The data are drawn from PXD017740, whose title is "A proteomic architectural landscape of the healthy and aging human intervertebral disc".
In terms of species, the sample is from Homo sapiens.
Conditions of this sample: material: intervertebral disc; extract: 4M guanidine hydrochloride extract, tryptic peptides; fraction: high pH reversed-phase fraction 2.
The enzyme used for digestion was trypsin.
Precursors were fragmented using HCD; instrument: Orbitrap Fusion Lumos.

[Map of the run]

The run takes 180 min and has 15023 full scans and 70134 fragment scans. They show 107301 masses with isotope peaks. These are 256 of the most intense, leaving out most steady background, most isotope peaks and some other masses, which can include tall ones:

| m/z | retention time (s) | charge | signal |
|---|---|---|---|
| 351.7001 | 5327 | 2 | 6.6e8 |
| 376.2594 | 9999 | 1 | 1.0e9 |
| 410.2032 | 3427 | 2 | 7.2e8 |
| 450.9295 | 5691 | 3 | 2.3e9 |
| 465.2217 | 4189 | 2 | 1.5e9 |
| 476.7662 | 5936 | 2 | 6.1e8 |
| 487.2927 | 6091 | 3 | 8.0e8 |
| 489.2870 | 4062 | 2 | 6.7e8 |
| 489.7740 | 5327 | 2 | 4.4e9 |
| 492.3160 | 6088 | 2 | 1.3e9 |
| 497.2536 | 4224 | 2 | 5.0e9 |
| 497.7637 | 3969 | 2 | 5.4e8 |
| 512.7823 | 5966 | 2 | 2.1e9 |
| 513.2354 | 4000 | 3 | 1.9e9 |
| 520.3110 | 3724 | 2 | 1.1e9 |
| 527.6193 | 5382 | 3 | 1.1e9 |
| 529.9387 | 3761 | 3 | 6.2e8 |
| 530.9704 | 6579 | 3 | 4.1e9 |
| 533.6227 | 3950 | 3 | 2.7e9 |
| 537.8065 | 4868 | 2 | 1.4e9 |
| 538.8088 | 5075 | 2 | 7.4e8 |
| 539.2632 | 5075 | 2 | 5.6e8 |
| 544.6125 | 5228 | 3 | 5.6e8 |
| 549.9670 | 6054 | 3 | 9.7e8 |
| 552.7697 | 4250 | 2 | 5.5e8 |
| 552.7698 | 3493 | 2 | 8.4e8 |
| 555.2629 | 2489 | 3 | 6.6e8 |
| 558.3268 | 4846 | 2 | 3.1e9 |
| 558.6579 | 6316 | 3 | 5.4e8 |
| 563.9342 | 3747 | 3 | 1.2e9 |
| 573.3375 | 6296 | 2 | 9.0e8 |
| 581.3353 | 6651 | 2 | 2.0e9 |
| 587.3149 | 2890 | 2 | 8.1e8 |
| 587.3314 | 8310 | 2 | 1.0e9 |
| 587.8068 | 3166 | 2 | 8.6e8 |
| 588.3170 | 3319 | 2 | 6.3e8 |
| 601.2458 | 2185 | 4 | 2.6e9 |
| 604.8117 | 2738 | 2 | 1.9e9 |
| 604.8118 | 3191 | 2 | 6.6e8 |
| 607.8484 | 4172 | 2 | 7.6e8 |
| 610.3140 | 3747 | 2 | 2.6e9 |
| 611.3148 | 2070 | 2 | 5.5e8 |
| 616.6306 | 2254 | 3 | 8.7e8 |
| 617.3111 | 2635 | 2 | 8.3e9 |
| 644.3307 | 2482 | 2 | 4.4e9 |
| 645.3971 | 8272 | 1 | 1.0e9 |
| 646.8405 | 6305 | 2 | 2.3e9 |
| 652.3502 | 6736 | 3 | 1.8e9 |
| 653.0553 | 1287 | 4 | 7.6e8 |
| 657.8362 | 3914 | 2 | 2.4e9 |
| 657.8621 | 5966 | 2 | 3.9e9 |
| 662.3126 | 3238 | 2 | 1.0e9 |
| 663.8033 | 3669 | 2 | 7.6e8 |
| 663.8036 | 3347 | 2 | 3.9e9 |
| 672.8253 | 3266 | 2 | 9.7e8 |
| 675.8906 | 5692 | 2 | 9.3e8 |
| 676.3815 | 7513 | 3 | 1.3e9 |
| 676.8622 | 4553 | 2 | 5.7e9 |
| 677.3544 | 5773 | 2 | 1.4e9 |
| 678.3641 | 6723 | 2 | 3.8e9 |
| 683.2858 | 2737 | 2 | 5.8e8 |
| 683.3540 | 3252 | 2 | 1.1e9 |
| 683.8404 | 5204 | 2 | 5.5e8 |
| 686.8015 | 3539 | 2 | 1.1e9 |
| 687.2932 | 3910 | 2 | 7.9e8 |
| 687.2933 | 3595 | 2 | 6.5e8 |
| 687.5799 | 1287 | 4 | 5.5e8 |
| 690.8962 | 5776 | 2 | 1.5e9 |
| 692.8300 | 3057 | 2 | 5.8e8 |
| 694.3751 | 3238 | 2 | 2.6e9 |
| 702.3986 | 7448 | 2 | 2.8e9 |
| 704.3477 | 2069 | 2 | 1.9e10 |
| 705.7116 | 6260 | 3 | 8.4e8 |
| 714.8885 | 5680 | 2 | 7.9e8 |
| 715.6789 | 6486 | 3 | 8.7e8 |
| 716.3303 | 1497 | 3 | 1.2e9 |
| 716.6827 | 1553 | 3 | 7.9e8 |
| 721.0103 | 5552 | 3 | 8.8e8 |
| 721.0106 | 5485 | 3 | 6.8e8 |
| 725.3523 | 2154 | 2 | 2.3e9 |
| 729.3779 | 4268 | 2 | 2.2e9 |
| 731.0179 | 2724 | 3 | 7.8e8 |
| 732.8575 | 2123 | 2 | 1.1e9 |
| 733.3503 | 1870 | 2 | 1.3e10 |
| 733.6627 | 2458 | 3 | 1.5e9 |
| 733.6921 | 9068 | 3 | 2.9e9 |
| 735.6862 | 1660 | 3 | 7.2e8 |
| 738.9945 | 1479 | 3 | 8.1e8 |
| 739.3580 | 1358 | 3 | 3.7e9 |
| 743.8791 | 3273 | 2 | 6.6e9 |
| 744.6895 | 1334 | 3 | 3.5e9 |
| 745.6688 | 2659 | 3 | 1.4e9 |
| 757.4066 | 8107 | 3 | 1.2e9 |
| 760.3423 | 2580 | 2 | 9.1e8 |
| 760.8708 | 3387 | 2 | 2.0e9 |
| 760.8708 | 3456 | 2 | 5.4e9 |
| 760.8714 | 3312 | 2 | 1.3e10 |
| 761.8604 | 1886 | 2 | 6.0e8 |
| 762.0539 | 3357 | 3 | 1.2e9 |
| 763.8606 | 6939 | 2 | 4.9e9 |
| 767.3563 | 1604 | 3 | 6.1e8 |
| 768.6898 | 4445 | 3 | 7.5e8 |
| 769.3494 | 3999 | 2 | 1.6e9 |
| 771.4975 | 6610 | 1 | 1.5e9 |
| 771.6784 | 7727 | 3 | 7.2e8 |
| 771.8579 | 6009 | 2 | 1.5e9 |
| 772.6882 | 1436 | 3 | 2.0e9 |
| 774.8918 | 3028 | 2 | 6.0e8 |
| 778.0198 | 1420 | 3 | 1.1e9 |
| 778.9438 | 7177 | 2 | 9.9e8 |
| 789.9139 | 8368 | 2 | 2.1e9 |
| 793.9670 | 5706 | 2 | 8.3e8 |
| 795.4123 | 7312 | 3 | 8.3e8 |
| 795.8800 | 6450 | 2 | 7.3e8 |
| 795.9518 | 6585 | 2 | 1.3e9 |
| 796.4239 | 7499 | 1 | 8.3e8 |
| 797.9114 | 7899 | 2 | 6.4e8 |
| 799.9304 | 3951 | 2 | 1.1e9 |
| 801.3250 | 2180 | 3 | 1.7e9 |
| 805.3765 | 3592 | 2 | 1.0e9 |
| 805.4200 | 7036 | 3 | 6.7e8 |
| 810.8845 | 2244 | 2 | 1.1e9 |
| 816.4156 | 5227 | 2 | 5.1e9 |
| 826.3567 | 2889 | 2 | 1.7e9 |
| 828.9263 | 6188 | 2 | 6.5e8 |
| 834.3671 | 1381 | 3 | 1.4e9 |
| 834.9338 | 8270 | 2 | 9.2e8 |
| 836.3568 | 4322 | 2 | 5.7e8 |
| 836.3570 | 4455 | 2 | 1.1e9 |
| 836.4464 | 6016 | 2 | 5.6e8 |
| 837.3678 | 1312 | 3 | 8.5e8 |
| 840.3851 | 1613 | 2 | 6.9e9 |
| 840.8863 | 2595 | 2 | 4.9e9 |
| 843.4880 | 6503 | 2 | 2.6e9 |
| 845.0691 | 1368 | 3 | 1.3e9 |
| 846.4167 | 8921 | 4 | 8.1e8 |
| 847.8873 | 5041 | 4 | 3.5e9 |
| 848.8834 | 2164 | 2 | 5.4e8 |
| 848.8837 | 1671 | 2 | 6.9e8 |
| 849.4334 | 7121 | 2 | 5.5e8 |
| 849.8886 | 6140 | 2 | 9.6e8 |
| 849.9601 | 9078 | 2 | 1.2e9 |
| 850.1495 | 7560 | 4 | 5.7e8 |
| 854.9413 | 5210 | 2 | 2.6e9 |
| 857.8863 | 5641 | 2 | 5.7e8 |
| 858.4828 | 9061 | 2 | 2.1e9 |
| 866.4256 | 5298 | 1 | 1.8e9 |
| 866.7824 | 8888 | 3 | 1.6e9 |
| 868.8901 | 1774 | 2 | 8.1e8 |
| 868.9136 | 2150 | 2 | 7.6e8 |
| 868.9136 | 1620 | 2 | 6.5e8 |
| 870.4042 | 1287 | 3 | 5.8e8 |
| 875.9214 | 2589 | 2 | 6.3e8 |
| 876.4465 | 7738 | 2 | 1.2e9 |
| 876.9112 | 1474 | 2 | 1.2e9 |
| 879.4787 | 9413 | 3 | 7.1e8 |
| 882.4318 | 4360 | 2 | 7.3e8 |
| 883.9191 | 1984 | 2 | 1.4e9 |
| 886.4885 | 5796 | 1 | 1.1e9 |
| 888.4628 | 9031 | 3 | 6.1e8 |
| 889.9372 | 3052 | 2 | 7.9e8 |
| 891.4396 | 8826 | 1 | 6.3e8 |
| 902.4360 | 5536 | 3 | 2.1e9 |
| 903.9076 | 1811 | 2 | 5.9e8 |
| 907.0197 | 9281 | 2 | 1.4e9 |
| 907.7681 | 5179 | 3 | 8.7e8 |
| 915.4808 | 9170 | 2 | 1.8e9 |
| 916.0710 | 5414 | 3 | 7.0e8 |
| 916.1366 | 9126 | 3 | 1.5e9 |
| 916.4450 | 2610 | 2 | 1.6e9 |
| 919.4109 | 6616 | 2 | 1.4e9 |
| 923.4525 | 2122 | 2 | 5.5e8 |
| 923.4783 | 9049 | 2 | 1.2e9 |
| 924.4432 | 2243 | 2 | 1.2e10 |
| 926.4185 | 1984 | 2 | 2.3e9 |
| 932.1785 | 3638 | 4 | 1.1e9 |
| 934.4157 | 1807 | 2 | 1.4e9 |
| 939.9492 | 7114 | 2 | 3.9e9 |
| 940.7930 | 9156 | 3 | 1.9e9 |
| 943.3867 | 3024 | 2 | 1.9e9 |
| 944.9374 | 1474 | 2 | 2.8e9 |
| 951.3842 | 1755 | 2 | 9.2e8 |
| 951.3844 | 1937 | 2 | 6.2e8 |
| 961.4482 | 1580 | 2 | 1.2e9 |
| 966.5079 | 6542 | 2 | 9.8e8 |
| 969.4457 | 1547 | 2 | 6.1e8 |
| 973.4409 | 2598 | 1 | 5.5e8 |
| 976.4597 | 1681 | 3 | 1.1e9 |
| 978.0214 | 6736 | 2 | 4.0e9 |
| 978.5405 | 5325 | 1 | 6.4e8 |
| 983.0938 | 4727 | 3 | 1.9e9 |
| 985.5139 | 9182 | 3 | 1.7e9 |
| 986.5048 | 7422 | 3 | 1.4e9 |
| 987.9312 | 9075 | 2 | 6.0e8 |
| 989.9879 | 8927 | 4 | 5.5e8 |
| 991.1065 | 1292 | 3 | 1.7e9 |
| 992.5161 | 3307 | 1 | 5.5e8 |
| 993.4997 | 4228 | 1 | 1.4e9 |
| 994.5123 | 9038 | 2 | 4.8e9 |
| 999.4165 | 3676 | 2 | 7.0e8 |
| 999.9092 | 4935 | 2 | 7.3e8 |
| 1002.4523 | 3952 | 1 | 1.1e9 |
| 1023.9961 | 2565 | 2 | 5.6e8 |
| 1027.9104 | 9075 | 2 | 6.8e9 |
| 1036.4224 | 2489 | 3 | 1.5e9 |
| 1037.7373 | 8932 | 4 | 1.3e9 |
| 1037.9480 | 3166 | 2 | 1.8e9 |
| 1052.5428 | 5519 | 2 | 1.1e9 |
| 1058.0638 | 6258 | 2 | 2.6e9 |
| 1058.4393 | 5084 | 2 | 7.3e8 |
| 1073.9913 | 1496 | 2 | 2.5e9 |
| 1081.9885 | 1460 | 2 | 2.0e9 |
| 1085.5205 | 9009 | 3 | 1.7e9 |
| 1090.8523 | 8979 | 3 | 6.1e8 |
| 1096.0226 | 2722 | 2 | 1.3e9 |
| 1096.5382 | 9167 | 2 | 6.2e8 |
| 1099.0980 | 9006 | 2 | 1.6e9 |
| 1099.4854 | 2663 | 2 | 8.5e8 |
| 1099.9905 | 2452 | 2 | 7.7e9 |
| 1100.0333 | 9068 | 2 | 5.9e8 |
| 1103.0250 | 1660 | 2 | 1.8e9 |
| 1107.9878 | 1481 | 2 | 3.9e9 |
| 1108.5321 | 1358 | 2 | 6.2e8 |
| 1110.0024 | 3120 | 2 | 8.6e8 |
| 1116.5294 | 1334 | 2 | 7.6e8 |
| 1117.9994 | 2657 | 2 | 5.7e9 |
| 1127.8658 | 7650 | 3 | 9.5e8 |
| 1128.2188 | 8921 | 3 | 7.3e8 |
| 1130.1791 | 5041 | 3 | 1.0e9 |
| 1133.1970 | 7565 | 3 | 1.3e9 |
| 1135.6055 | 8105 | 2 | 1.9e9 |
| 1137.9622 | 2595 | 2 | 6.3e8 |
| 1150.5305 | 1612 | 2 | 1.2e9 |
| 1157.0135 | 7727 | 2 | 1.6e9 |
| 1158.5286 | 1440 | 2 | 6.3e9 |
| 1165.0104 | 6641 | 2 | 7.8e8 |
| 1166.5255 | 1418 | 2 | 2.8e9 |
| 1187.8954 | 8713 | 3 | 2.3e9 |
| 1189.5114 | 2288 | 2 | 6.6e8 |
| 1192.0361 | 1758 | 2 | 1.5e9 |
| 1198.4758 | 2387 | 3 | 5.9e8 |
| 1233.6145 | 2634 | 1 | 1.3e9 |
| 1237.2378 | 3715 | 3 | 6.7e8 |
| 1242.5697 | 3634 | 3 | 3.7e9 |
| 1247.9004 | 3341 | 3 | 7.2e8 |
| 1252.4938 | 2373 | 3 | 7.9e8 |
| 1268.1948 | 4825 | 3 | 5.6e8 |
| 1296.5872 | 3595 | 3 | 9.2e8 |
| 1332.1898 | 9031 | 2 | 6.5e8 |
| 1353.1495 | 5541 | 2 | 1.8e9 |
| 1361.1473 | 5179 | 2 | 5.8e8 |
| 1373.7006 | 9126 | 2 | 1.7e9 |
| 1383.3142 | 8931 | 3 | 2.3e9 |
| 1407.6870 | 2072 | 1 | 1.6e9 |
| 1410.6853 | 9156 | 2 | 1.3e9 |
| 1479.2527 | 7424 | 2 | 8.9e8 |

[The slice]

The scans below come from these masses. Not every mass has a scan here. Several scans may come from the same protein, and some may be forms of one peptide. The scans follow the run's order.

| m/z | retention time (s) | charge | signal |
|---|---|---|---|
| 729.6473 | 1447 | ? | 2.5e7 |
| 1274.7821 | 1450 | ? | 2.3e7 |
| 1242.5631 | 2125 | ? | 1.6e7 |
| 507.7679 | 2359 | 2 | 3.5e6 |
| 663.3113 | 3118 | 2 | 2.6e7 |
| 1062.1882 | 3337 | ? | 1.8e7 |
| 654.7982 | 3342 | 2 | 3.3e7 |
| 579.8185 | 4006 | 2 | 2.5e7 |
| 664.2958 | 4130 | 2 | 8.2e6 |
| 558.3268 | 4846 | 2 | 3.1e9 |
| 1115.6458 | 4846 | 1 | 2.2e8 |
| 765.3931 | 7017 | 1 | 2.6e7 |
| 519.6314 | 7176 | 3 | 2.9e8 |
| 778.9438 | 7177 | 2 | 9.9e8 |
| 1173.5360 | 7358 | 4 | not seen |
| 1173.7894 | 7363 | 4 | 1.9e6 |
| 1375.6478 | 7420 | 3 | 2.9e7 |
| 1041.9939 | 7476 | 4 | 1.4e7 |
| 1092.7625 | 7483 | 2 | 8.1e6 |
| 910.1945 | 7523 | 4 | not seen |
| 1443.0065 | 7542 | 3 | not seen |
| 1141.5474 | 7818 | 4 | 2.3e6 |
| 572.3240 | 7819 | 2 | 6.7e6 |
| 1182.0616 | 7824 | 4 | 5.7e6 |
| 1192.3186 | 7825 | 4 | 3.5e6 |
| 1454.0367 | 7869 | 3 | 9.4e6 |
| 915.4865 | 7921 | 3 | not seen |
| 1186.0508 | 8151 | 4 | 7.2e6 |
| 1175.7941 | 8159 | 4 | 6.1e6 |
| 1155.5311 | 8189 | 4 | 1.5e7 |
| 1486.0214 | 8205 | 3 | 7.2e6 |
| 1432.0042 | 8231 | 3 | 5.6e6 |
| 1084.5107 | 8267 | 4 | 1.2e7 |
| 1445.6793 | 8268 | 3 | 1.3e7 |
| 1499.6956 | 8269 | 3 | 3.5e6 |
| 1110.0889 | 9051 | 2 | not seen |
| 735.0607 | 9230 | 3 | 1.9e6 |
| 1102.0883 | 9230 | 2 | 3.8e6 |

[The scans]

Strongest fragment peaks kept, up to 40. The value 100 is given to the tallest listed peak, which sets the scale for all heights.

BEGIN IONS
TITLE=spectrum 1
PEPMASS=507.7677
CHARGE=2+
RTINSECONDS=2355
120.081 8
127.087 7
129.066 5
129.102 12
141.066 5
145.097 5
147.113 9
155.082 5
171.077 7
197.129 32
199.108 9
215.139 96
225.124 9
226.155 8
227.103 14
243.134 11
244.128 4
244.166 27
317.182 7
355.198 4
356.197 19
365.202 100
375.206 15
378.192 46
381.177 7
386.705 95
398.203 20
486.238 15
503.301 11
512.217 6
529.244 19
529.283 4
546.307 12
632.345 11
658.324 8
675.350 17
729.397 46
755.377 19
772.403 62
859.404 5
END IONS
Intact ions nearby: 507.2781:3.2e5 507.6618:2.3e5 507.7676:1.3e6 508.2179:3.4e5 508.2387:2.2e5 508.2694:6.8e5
Suggested sequence: ELPEK(+43.01)MPK, probability 0.90
Peak labels:
129.102  y1-H2O
147.113  y1
199.108  internal PE-CO
215.139  a2
225.124  b2-H2O
226.155  y2-H2O
227.103  internal PE
243.134  b2
244.166  y2
375.206  y3
378.192  y6-NH3++
386.705  y6++
398.203  internal PEK(+43.01)
529.244  internal PEK(+43.01)M
529.283  y4-NH3
546.307  y4
658.324  y5-NH3
675.350  y5
755.377  y6-NH3
772.403  y6

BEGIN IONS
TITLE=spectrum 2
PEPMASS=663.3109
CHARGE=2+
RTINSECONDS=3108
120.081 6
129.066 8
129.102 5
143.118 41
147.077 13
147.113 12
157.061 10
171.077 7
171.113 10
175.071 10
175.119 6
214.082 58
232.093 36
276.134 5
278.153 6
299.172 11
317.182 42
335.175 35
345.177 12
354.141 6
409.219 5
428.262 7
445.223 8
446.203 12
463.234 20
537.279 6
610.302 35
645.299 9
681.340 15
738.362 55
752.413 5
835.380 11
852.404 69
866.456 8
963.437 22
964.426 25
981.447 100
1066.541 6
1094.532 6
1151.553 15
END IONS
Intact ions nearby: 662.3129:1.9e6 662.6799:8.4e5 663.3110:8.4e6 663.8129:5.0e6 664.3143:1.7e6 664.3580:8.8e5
Suggested sequence: SSGIENGAFQGMK, probability 0.99
Peak labels:
120.081  imm(F)
129.066  internal GA
129.102  y1-H2O
143.118  internal GI-CO
147.077  a2
147.113  y1
157.061  b2-H2O
171.113  internal GI
175.071  b2
214.082  b3-H2O
232.093  b3
276.134  internal FQ
278.153  y2
317.182  a4
335.175  y3
345.177  b4
445.223  y4-H2O
446.203  y4-NH3
463.234  y4
610.302  y5
681.340  y6
738.362  y7
835.380  y8-NH3
852.404  y8
963.437  y9-H2O
964.426  y9-NH3
981.447  y9
1094.532  y10
1151.553  y11

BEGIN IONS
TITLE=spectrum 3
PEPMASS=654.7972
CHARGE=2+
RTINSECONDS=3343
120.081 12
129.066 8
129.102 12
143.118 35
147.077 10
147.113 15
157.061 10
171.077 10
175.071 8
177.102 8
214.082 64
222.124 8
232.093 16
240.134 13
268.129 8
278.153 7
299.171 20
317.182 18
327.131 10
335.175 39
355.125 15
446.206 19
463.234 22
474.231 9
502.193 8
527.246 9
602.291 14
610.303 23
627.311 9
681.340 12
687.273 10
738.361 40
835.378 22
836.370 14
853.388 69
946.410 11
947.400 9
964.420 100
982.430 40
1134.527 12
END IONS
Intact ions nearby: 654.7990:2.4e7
Against scan 2, this peptide measures about 17.03 Da lighter. The peaks in common include that scan's b3, y1, y2, y3, y4, y5, y6 and y7. Moved by the same mass: scan 2's y8 to 835.378, y9 to 964.420, y11 to 1134.527.
Suggested sequence: SSGIEN(-17.03)GAFQGMK, probability 0.75
Peak labels:
120.081  imm(F)
129.066  internal GA
129.102  y1-H2O
147.077  a2
147.113  y1
157.061  b2-H2O
175.071  b2
214.082  b3-H2O
232.093  b3
278.153  y2
335.175  y3
355.125  internal EN(-17.03)GA
446.206  y4-NH3
463.234  y4
610.303  y5
681.340  y6
738.361  y7
835.378  y8
946.410  y9-H2O
947.400  y9-NH3
964.420  y9
1134.527  y11

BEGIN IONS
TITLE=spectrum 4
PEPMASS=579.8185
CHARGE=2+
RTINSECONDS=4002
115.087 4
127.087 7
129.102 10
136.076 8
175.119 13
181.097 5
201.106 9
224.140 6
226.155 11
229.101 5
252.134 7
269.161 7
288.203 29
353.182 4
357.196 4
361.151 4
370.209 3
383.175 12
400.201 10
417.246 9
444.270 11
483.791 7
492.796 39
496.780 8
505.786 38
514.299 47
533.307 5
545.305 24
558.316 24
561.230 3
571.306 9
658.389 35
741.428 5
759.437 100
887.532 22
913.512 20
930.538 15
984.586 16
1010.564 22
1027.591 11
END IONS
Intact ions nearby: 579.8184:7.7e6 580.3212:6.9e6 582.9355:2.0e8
Suggested sequence: MPK(+43.01)TLQELR, probability 0.85
Peak labels:
175.119  y1
201.106  a2
229.101  b2
269.161  internal PK(+43.01)
288.203  y2
370.209  internal PK(+43.01)T
383.175  b3-NH3
400.201  b3
417.246  y3
505.786  y8-NH3++
514.299  y8++
545.305  y4
571.306  precursor-NH3++
658.389  y5
741.428  y6-H2O
759.437  y6
913.512  y7-NH3
930.538  y7
1010.564  y8-NH3
1027.591  y8

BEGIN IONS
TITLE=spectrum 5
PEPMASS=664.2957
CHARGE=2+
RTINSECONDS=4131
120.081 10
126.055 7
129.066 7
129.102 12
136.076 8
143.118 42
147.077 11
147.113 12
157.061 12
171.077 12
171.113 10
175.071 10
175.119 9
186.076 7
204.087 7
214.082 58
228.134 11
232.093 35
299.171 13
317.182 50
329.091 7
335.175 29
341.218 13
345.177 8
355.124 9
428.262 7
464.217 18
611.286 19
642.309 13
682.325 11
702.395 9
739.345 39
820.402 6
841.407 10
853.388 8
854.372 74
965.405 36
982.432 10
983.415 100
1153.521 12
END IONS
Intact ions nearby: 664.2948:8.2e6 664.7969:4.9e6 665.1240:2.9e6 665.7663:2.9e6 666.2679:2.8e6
Relative to scan 2, this peptide measures about 1.97 Da heavier. The peaks in common include scan 2's b2, b3, b4, y1 and y3. Moved by the same mass: scan 2's y8 to 854.372, y9 to 983.415, y11 to 1153.521.
Suggested sequence: SSGIEN(+0.98)GAFQ(+0.98)GMK, probability 0.99
Peak labels:
120.081  imm(F)
129.066  internal GA
129.102  y1-H2O
143.118  internal GI-CO
147.077  a2
147.113  y1
157.061  b2-H2O
171.113  internal GI
175.071  b2
214.082  b3-H2O
232.093  b3
317.182  a4
335.175  y3
345.177  b4
464.217  y4
611.286  y5
682.325  y6
739.345  y7
854.372  y8
965.405  y9-H2O
983.415  y9
1153.521  y11

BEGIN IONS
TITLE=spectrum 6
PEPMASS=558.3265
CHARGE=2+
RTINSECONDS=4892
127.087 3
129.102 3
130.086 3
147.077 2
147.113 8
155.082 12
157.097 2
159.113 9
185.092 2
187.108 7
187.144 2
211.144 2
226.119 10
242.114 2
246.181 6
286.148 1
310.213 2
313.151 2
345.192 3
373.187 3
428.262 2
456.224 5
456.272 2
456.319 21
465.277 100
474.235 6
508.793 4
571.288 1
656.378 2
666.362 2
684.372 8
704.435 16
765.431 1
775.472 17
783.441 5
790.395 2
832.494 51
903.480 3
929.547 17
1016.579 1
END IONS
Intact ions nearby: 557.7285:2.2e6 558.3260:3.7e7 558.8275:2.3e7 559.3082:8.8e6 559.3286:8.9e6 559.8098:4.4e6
Suggested sequence: VSPGAFTPLVK, probability 0.99
Peak labels:
127.087  internal PG-CO
129.102  y1-H2O
130.086  y1-NH3
147.113  y1
155.082  internal PG
157.097  internal SP-CO
159.113  a2
185.092  internal SP
187.108  b2
211.144  internal PL
226.119  internal PGA
242.114  internal SPG
246.181  y2
310.213  internal PLV
313.151  internal SPGA
373.187  internal PGAF
456.272  y9-H2O++
456.319  y4
465.277  y9++
474.235  internal PGAFT
508.793  y10++
571.288  internal PGAFTP
704.435  y6
775.472  y7
832.494  y8
929.547  y9
1016.579  y10

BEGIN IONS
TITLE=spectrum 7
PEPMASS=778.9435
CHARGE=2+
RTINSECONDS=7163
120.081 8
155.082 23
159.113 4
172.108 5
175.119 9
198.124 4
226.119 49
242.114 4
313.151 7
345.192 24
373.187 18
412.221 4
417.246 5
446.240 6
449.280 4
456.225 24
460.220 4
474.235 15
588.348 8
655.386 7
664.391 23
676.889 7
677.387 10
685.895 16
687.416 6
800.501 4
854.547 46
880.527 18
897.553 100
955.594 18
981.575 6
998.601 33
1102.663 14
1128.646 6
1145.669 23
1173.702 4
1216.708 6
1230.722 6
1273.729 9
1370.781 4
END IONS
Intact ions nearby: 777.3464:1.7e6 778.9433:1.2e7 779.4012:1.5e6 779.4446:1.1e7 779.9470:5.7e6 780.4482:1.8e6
Against scan 6, the neutral mass is about 441.23 Da heavier. Moved by the same mass: that scan's y1 to 588.348 (y4 here), y2 to 687.416 (y5 here), y4 to 897.553 (y7 here), y6 to 1145.669 (y9 here), y7 to 1216.708 (y10 here).
Suggested sequence: VSPGAFTPLVK(+43.01)LER, probability 0.90
Peak labels:
120.081  imm(F)
155.082  internal PG
159.113  a2
175.119  y1
226.119  internal PGA
242.114  internal SPG
313.151  internal SPGA
373.187  internal PGAF
412.221  b5
417.246  y3
449.280  y7++
474.235  internal PGAFT
588.348  y4
676.889  y12-H2O++
677.387  y12-NH3++
685.895  y12++
687.416  y5
800.501  y6
880.527  y7-NH3
897.553  y7
981.575  y8-NH3
998.601  y8
1128.646  y9-NH3
1145.669  y9
1216.708  y10
1273.729  y11
1370.781  y12

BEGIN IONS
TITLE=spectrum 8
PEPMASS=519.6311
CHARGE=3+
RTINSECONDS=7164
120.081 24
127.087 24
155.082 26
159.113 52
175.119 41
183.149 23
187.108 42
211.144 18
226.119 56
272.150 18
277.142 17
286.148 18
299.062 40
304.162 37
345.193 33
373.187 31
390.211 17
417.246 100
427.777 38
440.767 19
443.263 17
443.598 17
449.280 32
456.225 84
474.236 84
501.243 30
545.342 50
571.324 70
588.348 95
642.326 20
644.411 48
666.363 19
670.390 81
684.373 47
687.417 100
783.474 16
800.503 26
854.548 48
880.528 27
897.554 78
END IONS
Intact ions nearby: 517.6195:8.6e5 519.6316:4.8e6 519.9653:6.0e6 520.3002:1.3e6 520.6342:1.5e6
Same neutral mass as scan 7, in a different charge state and at about the same time. The peaks in common include scan 7's y1, y3, y4, y5, y6, y7 and y7++.
Suggested sequence: VSPGAFTPLVK(+43.01)LER, probability 0.90
Peak labels:
120.081  imm(F)
127.087  internal PG-CO
155.082  internal PG
159.113  a2
175.119  y1
183.149  internal PL-CO
187.108  b2
211.144  internal PL
226.119  internal PGA
286.148  y2-H2O
304.162  y2
373.187  internal PGAF
417.246  y3
440.767  y7-NH3++
449.280  y7++
474.236  internal PGAFT
571.324  y4-NH3
588.348  y4
642.326  b7-H2O
670.390  y5-NH3
687.417  y5
783.474  y6-NH3
800.503  y6
880.528  y7-NH3
897.554  y7

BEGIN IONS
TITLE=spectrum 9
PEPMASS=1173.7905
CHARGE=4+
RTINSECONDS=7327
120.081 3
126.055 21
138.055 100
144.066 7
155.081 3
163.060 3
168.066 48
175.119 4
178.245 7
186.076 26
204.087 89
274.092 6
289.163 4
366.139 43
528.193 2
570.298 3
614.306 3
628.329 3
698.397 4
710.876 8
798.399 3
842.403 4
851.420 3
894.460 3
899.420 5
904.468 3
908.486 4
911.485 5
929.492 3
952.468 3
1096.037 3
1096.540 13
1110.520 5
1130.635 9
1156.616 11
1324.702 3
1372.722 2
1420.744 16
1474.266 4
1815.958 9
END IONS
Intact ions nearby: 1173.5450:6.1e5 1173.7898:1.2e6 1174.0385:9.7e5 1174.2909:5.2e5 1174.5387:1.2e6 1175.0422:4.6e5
Suggested sequence: IADTNITSIPQGLPPSLTELHLDGNK carrying about 1947 Da of N-glycan of unsettled composition, taking the precursor as the M+1 isotope peak, probability 0.90
Peak labels:
138.055  HexNAc fragment oxonium
144.066  HexNAc fragment oxonium
168.066  HexNAc-2H2O oxonium
186.076  HexNAc-H2O oxonium
204.087  HexNAc oxonium
366.139  HexHexNAc oxonium
528.193  Hex2HexNAc oxonium
570.298  y10++
628.329  b6
710.876  y13++
798.399  b8-H2O
908.486  y17++
911.485  b9-H2O
929.492  b9
1156.616  b22++
1324.702  b13
1372.722  Y0++
1420.744  y13
1474.266  Y1++
1815.958  y17

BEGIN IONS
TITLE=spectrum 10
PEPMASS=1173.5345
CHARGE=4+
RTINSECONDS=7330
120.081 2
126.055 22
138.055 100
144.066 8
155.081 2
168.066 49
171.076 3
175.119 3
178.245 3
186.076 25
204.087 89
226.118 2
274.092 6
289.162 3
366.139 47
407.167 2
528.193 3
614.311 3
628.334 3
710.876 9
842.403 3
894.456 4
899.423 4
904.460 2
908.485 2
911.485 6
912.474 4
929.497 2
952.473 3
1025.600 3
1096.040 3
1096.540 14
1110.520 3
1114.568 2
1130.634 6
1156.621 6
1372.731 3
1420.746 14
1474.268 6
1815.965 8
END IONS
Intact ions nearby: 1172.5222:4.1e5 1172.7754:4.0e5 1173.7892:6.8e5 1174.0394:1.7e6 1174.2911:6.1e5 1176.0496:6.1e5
Suggested sequence: none found

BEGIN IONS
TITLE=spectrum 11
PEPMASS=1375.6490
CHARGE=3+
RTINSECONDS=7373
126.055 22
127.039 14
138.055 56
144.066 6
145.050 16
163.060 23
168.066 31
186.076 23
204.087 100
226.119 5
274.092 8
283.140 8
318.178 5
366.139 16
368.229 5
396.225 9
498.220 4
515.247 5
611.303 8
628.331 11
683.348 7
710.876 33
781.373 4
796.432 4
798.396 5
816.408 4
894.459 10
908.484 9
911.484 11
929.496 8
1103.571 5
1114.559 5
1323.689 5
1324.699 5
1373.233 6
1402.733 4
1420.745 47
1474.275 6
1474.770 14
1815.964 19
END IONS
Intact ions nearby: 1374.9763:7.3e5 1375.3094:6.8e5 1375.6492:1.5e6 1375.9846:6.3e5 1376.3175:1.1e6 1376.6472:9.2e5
Suggested sequence: no peptide assigned

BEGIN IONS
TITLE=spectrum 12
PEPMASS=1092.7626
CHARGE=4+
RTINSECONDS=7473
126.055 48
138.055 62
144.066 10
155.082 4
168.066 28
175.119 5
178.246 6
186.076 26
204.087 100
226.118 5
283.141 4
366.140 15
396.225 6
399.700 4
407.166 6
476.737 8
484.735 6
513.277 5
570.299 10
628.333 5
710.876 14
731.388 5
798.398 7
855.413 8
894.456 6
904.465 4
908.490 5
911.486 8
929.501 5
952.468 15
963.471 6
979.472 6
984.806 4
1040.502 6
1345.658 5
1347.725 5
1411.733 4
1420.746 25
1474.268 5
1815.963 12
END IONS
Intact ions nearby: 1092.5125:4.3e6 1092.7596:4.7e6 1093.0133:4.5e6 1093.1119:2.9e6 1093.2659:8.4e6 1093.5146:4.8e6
Suggested sequence: not identified

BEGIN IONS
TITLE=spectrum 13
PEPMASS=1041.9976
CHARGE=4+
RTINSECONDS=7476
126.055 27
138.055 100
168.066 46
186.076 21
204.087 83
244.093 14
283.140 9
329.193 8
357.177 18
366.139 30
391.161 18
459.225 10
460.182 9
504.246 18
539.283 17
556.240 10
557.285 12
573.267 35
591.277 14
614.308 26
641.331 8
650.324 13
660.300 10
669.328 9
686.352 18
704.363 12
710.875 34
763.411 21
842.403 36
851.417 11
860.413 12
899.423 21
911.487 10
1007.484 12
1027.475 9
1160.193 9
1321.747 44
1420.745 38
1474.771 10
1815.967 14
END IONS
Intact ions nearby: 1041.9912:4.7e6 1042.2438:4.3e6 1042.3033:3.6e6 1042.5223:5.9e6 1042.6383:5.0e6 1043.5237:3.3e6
Suggested sequence: unassigned

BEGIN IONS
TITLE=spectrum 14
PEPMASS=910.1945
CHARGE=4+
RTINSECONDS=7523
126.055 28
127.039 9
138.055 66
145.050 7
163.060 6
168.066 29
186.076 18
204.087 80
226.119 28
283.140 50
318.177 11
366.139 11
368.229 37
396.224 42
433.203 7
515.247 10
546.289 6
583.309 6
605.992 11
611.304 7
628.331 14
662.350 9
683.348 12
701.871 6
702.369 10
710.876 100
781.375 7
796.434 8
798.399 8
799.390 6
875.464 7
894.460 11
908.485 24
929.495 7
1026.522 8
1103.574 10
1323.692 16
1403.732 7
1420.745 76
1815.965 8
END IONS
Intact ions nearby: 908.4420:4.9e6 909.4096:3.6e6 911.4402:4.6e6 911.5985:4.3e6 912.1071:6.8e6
Suggested sequence: no confident match

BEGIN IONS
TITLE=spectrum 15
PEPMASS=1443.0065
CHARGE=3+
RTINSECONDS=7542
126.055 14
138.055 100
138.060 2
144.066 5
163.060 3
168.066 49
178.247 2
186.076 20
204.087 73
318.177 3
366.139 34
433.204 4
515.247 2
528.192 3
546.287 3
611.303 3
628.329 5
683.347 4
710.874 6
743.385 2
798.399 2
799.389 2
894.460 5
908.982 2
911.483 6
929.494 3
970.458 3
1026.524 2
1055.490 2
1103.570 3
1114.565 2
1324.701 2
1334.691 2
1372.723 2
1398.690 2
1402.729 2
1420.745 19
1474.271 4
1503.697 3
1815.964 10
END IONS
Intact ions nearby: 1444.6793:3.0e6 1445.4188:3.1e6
Suggested sequence: IADTN(+1581.56)ITSIPQGLPPSLTELHLDGNK selected as M+1, probability 0.90
Peak labels:
138.055  HexNAc fragment oxonium
144.066  HexNAc fragment oxonium
168.066  HexNAc-2H2O oxonium
186.076  HexNAc-H2O oxonium
204.087  HexNAc oxonium
318.177  y3
366.139  HexHexNAc oxonium
433.204  y4
515.247  b5
528.192  Hex2HexNAc oxonium
546.287  y5
611.303  b6-NH3
628.329  b6
683.347  y6
710.874  y13++
798.399  b8-H2O
799.389  b8-NH3
911.483  b9-H2O
929.494  b9
1026.524  y9
1324.701  b13
1372.723  Y0++
1402.729  y13-H2O
1420.745  y13
1474.271  Y1++
1815.964  y17

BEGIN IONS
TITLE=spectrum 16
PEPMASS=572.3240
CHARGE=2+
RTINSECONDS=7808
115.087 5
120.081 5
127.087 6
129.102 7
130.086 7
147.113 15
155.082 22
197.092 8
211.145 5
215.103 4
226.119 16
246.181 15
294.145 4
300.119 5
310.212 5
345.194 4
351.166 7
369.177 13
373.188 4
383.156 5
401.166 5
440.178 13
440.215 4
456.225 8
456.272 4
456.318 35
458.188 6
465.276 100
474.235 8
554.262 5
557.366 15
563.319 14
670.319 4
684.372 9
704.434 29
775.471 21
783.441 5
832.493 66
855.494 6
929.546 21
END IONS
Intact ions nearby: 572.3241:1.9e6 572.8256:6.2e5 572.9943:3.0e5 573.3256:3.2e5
Compared with scan 6, this peptide measures about 27.99 Da heavier. The peaks in common include that scan's y1, y2, y4, y6, y7, y8, y9 and y9++. Shifted by that mass: scan 6's b2 to 215.103.
Suggested sequence: (+27.99)-VSPGAFTPLVK, probability 0.80; or VS(+27.99)PGAFTPLVK, probability 0.10
Peak labels for the first candidate:
120.081  imm(F)
127.087  internal PG-CO
129.102  y1-H2O
130.086  y1-NH3
147.113  y1
155.082  internal PG
197.092  b2-H2O
211.145  internal PL
215.103  b2
226.119  internal PGA
246.181  y2
294.145  b3-H2O
310.212  internal PLV
351.166  b4-H2O
369.177  b4
373.188  internal PGAF
440.215  b5
456.272  y9-H2O++
456.318  y4
465.276  y9++
474.235  internal PGAFT
557.366  y5
563.319  precursor-H2O++
670.319  b7-H2O
704.434  y6
775.471  y7
832.493  y8
929.546  y9

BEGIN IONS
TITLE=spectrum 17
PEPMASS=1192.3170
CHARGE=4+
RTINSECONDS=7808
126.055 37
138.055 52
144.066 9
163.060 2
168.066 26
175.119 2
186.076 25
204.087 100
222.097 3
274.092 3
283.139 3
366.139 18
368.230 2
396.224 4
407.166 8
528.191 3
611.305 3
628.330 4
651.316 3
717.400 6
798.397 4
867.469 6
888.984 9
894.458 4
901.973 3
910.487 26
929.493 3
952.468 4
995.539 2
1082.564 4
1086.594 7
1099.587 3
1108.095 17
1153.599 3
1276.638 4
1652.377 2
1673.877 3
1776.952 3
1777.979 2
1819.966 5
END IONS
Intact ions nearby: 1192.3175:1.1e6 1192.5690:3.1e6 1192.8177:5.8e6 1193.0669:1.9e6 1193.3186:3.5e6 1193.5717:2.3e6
Suggested sequence: no confident match

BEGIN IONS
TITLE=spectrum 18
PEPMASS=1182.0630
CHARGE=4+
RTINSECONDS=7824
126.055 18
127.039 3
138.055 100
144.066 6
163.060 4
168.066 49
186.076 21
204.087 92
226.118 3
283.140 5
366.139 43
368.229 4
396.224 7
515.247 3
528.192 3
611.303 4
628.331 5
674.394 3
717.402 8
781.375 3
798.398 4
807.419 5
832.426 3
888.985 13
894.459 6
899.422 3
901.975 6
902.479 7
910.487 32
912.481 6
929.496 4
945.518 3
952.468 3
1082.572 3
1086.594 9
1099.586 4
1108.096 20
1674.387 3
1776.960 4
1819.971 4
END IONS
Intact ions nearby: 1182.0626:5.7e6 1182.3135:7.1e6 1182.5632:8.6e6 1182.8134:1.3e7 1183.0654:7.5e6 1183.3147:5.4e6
Suggested sequence: unassigned

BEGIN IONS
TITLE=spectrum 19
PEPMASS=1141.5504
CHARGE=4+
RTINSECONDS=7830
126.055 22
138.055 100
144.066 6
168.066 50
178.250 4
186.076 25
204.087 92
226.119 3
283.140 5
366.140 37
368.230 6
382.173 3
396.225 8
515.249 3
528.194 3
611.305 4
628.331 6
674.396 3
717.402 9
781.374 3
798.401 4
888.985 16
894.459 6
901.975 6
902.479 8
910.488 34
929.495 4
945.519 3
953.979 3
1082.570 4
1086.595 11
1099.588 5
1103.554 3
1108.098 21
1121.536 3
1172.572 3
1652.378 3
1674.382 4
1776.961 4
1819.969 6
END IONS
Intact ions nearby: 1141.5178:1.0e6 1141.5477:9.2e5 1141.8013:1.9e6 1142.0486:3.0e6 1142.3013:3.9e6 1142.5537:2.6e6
Suggested sequence: unknown

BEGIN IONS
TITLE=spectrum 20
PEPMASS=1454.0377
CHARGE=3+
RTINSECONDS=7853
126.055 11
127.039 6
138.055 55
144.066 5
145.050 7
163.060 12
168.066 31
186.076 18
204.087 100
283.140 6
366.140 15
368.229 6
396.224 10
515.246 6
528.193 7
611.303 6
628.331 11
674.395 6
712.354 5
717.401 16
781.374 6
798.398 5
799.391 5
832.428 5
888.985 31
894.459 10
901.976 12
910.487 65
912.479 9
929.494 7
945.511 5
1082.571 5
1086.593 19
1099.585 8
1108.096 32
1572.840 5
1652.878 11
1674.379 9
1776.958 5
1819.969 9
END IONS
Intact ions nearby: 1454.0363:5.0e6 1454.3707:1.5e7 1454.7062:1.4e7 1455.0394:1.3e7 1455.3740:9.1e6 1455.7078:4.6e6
Suggested sequence: none found

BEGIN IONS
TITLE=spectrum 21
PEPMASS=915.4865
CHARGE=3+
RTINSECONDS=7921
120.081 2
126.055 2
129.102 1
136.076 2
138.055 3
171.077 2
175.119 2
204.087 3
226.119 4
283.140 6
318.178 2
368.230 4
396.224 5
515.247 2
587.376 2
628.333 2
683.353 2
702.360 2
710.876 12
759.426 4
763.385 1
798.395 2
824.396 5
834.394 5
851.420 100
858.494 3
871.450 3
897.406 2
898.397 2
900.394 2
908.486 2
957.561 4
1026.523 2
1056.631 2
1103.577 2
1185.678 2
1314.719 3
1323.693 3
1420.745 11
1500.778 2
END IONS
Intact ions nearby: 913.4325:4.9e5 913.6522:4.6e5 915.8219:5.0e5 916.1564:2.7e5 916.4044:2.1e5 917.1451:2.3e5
Suggested sequence: IADTNITSIPQGLPPSLTELHLDGNK, probability 0.90
Peak labels:
129.102  y1-H2O
318.178  y3
515.247  b5
628.333  b6
683.353  y6
702.360  y13-NH3++
710.876  y13++
798.395  b8-H2O
908.486  y17++
1026.523  y9
1323.693  y12
1420.745  y13

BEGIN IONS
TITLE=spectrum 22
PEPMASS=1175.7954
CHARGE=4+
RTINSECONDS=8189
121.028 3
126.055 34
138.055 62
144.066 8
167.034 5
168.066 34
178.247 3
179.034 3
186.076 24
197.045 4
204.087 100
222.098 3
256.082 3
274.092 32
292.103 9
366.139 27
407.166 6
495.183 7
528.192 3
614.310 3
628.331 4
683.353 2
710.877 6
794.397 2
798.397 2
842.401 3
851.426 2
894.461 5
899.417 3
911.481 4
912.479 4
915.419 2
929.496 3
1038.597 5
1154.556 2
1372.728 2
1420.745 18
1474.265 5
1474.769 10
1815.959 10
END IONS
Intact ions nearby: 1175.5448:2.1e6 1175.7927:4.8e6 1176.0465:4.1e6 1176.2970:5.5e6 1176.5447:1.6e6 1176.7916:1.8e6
Suggested sequence: unassigned

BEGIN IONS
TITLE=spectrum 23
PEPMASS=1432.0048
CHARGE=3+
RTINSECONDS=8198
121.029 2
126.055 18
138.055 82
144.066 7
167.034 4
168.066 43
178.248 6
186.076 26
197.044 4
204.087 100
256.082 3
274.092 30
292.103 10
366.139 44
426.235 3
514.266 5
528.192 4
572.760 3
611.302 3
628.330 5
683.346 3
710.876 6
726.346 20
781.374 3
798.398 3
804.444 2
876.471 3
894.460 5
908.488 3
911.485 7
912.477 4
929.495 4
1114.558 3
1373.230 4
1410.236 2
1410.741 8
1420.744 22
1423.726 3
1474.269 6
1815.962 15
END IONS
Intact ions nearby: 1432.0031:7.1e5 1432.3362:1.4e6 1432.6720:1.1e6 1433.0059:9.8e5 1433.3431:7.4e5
Suggested sequence: unknown

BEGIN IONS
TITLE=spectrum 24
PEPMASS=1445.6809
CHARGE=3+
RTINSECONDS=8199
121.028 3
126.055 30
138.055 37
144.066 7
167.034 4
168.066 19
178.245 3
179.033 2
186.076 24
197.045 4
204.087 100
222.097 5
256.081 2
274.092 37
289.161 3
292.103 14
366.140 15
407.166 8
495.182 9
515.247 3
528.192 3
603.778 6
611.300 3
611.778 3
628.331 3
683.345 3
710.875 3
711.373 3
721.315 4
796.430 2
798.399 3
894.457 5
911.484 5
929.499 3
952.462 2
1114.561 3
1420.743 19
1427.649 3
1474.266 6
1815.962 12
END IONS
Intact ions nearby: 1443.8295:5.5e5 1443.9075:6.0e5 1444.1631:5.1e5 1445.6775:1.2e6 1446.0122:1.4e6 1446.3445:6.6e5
Suggested sequence: unknown

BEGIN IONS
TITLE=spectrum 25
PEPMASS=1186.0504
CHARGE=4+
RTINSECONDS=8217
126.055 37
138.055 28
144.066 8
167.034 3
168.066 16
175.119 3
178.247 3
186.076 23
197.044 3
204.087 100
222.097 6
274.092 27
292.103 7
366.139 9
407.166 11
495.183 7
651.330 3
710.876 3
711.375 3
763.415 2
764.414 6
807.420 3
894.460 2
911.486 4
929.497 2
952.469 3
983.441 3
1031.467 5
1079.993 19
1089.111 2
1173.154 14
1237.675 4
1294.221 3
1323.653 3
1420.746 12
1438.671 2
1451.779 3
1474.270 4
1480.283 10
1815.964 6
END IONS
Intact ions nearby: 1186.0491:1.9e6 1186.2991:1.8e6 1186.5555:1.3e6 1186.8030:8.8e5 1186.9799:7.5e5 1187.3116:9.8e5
Suggested sequence: not identified

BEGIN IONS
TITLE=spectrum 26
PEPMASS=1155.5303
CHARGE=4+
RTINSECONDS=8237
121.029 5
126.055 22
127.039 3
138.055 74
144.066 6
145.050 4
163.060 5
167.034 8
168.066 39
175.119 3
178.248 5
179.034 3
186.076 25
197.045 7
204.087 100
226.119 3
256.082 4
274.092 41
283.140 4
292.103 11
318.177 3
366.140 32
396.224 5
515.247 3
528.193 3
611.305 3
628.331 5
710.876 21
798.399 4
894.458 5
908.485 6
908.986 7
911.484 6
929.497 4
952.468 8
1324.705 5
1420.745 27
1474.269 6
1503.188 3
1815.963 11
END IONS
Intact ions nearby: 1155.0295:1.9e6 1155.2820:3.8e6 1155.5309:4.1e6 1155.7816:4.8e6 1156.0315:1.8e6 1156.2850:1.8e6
Suggested sequence: no peptide assigned

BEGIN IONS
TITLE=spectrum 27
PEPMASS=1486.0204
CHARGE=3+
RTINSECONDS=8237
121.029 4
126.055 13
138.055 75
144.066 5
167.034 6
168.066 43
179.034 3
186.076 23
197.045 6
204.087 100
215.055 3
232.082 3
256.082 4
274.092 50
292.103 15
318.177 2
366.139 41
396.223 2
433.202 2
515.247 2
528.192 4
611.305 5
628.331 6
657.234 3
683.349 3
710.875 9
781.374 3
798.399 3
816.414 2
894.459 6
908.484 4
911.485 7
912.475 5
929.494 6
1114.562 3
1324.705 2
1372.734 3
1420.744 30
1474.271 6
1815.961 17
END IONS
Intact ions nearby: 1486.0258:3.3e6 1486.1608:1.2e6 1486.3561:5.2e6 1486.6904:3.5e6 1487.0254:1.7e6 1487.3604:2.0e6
Suggested sequence: IADTN(+1710.60)ITSIPQGLPPSLTELHLDGNK selected as M+1, probability 0.90
Peak labels:
138.055  HexNAc fragment oxonium
144.066  HexNAc fragment oxonium
168.066  HexNAc-2H2O oxonium
186.076  HexNAc-H2O oxonium
204.087  HexNAc oxonium
274.092  NeuAc-H2O oxonium
292.103  NeuAc oxonium
318.177  y3
366.139  HexHexNAc oxonium
396.223  internal IPQG
433.202  y4
515.247  b5
528.192  Hex2HexNAc oxonium
611.305  b6-NH3
628.331  b6
657.234  HexHexNAcNeuAc oxonium
683.349  y6
710.875  y13++
798.399  b8-H2O
816.414  b8
908.484  y17++
911.485  b9-H2O
912.475  b9-NH3
929.494  b9
1324.705  b13
1372.734  Y0++
1420.744  y13
1474.271  Y1++
1815.961  y17

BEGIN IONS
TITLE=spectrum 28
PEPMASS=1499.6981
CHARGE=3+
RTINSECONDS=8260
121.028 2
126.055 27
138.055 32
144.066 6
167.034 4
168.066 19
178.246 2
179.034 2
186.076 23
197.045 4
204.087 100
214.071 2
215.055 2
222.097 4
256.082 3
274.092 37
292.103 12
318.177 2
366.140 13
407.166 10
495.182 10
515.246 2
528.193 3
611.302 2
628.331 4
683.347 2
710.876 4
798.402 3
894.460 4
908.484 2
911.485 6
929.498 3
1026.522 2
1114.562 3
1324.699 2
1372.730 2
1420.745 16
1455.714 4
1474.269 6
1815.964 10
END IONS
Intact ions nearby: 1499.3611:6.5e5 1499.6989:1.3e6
Suggested sequence: IADTN(+1751.62)ITSIPQGLPPSLTELHLDGNK selected as M+1, probability 0.90
Peak labels:
138.055  HexNAc fragment oxonium
144.066  HexNAc fragment oxonium
168.066  HexNAc-2H2O oxonium
186.076  HexNAc-H2O oxonium
204.087  HexNAc oxonium
274.092  NeuAc-H2O oxonium
292.103  NeuAc oxonium
318.177  y3
366.140  HexHexNAc oxonium
515.246  b5
528.193  Hex2HexNAc oxonium
611.302  b6-NH3
628.331  b6
683.347  y6
710.876  y13++
798.402  b8-H2O
908.484  y17++
911.485  b9-H2O
929.498  b9
1026.522  y9
1372.730  Y0++
1420.745  y13
1474.269  Y1++
1815.964  y17

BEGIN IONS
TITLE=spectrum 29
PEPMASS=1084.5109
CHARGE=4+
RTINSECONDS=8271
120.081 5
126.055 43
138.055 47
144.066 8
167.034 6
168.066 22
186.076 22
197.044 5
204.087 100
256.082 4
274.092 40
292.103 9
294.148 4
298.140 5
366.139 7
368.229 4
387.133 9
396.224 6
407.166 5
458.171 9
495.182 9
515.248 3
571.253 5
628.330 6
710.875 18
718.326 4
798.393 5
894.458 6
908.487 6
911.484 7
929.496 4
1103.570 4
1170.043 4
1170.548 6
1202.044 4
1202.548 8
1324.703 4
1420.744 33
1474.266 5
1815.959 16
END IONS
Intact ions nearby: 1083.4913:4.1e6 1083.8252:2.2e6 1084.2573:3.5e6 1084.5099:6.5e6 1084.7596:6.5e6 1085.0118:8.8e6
Suggested sequence: not identified

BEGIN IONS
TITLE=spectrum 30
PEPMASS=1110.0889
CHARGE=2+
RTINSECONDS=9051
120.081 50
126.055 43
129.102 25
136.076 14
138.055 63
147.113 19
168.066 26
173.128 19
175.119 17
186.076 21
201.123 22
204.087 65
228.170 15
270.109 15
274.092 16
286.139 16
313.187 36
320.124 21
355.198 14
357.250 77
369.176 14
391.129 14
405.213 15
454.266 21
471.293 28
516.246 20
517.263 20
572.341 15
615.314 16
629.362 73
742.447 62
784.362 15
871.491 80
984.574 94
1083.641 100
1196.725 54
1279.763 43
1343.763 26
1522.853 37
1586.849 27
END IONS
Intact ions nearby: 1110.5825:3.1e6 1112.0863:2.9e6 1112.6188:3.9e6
Suggested sequence: VTFN(+0.98)GLN(+0.98)QM(+15.99)IVIELGTNPLK, probability 0.70; or VTFN(+0.98)GLNQ(+0.98)M(+15.99)IVIELGTNPLK, probability 0.25
Peak labels for the first candidate:
120.081  imm(F)
129.102  y1-H2O
147.113  y1
173.128  a2
201.123  b2
286.139  internal N(+0.98)GL
320.124  internal FN(+0.98)G
357.250  y3
391.129  internal N(+0.98)QM(+15.99)
454.266  y4-NH3
471.293  y4
572.341  y5
615.314  b6-H2O
629.362  y6
742.447  y7
871.491  y8
984.574  y9
1083.641  y10
1196.725  y11
1279.763  y12-CH4SO
1343.763  y12
1522.853  y14-CH4SO
1586.849  y14

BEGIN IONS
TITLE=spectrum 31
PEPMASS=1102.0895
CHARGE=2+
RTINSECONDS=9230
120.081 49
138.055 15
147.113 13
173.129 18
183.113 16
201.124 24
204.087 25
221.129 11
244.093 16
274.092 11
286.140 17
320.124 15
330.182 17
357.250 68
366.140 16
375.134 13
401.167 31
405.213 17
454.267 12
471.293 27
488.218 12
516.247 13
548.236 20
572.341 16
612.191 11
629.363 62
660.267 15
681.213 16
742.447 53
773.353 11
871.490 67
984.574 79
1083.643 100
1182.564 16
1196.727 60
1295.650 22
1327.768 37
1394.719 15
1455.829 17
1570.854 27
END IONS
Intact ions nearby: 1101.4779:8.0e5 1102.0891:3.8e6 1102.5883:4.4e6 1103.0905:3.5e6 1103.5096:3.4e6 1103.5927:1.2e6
Suggested sequence: VTFN(+0.98)GLN(+0.98)QMIVIELGTNPLK, probability 0.95
Peak labels:
120.081  imm(F)
147.113  y1
173.129  a2
183.113  b2-H2O
201.124  b2
244.093  internal N(+0.98)Q
286.140  internal N(+0.98)GL
320.124  internal FN(+0.98)G
330.182  b3-H2O
357.250  y3
375.134  internal N(+0.98)QM
401.167  internal N(+0.98)GLN(+0.98)
454.267  y4-NH3
471.293  y4
488.218  internal LN(+0.98)QM
572.341  y5
629.363  y6
742.447  y7
871.490  y8
984.574  y9
1083.643  y10
1196.727  y11
1327.768  y12
1455.829  y13
1570.854  y14

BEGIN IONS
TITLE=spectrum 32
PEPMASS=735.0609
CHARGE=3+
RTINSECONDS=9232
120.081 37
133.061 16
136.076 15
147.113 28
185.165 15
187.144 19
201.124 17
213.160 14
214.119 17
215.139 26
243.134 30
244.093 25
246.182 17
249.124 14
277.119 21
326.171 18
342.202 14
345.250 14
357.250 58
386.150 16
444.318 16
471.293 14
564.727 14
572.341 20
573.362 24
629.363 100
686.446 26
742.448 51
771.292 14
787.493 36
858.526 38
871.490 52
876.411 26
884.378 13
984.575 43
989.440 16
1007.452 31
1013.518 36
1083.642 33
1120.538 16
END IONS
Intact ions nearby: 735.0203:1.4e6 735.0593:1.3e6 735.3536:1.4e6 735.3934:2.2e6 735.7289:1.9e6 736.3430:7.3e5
The same neutral mass as scan 31, in a different charge state and at about the same time. The peaks in common include scan 31's y3, y4, y5, y6, y7, y8, y9 and y10.
Suggested sequence: VTFN(+0.98)GLN(+0.98)QMIVIELGTNPLK, probability 0.60; or VTFN(+0.98)GLNQ(+0.98)MIVIELGTNPLK, probability 0.35; or VTFNGLN(+0.98)Q(+0.98)MIVIELGTNPLK, probability 0.05
Peak labels for the first candidate:
120.081  imm(F)
147.113  y1
185.165  internal IV-CO
201.124  b2
213.160  internal IV
215.139  internal IE-CO
243.134  internal IE
244.093  internal N(+0.98)Q
249.124  internal TF
342.202  internal VIE
357.250  y3
471.293  y4
572.341  y5
629.363  y6
742.448  y7
871.490  y8
876.411  b8
984.575  y9
989.440  b9-H2O
1007.452  b9
1083.642  y10
1120.538  b10

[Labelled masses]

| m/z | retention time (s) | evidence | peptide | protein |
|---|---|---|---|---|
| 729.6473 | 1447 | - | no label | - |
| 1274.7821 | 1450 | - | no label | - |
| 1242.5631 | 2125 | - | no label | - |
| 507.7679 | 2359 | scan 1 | ELPEK(+43.01)MPK | DCN |
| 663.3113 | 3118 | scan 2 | SSGIENGAFQGMK | DCN |
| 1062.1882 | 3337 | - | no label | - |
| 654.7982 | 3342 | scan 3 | SSGIEN(-17.03)GAFQGMK (uncertain) | DCN, if the peptide is right |
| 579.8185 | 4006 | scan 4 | MPK(+43.01)TLQELR | DCN |
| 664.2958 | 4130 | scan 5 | SSGIEN(+0.98)GAFQ(+0.98)GMK | DCN |
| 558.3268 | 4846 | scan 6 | VSPGAFTPLVK | DCN |
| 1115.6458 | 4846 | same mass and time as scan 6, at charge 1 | VSPGAFTPLVK | DCN |
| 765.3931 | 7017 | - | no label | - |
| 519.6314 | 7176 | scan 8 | VSPGAFTPLVK(+43.01)LER | DCN |
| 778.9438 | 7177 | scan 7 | VSPGAFTPLVK(+43.01)LER | DCN |
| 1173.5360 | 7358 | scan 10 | no label | - |
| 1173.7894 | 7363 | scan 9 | IADTNITSIPQGLPPSLTELHLDGNK with an N-glycan of about 1947 Da, composition not settled, taking the precursor as the M+1 isotope peak | DCN |
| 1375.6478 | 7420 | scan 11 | no label | - |
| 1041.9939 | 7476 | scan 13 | no label | - |
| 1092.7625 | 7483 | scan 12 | no label | - |
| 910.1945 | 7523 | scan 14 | no label | - |
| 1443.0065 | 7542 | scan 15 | IADTN(+1581.56)ITSIPQGLPPSLTELHLDGNK selected as M+1 | DCN |
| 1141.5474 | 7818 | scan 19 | no label | - |
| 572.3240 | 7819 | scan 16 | (+27.99)-VSPGAFTPLVK (site uncertain) | DCN |
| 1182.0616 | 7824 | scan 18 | no label | - |
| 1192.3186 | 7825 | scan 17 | no label | - |
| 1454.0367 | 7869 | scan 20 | no label | - |
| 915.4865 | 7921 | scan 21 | IADTNITSIPQGLPPSLTELHLDGNK | DCN |
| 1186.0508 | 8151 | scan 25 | no label | - |
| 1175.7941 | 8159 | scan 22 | no label | - |
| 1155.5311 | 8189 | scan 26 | no label | - |
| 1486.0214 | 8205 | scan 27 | IADTN(+1710.60)ITSIPQGLPPSLTELHLDGNK selected as M+1 | DCN |
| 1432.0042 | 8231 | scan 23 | no label | - |
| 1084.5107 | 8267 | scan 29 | no label | - |
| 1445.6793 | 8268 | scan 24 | no label | - |
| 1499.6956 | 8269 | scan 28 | IADTN(+1751.62)ITSIPQGLPPSLTELHLDGNK selected as M+1 | DCN |
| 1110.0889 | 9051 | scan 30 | VTFN(+0.98)GLN(+0.98)QM(+15.99)IVIELGTNPLK (site uncertain) | DCN |
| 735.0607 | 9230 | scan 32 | VTFN(+0.98)GLN(+0.98)QMIVIELGTNPLK (site uncertain) | DCN |
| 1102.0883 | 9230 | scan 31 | VTFN(+0.98)GLN(+0.98)QMIVIELGTNPLK | DCN |

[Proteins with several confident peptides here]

- Scans 1, 2, 4, 5, 6, 7, 8, 9, 15, 16, 21, 27, 28, 30, 31 and 32: 7 peptides of Decorin (DCN, P07585). These scans cover residues 120-133, 143-156, 168-200 and 207-232 of its 359 residues. Scan 3 may belong here too.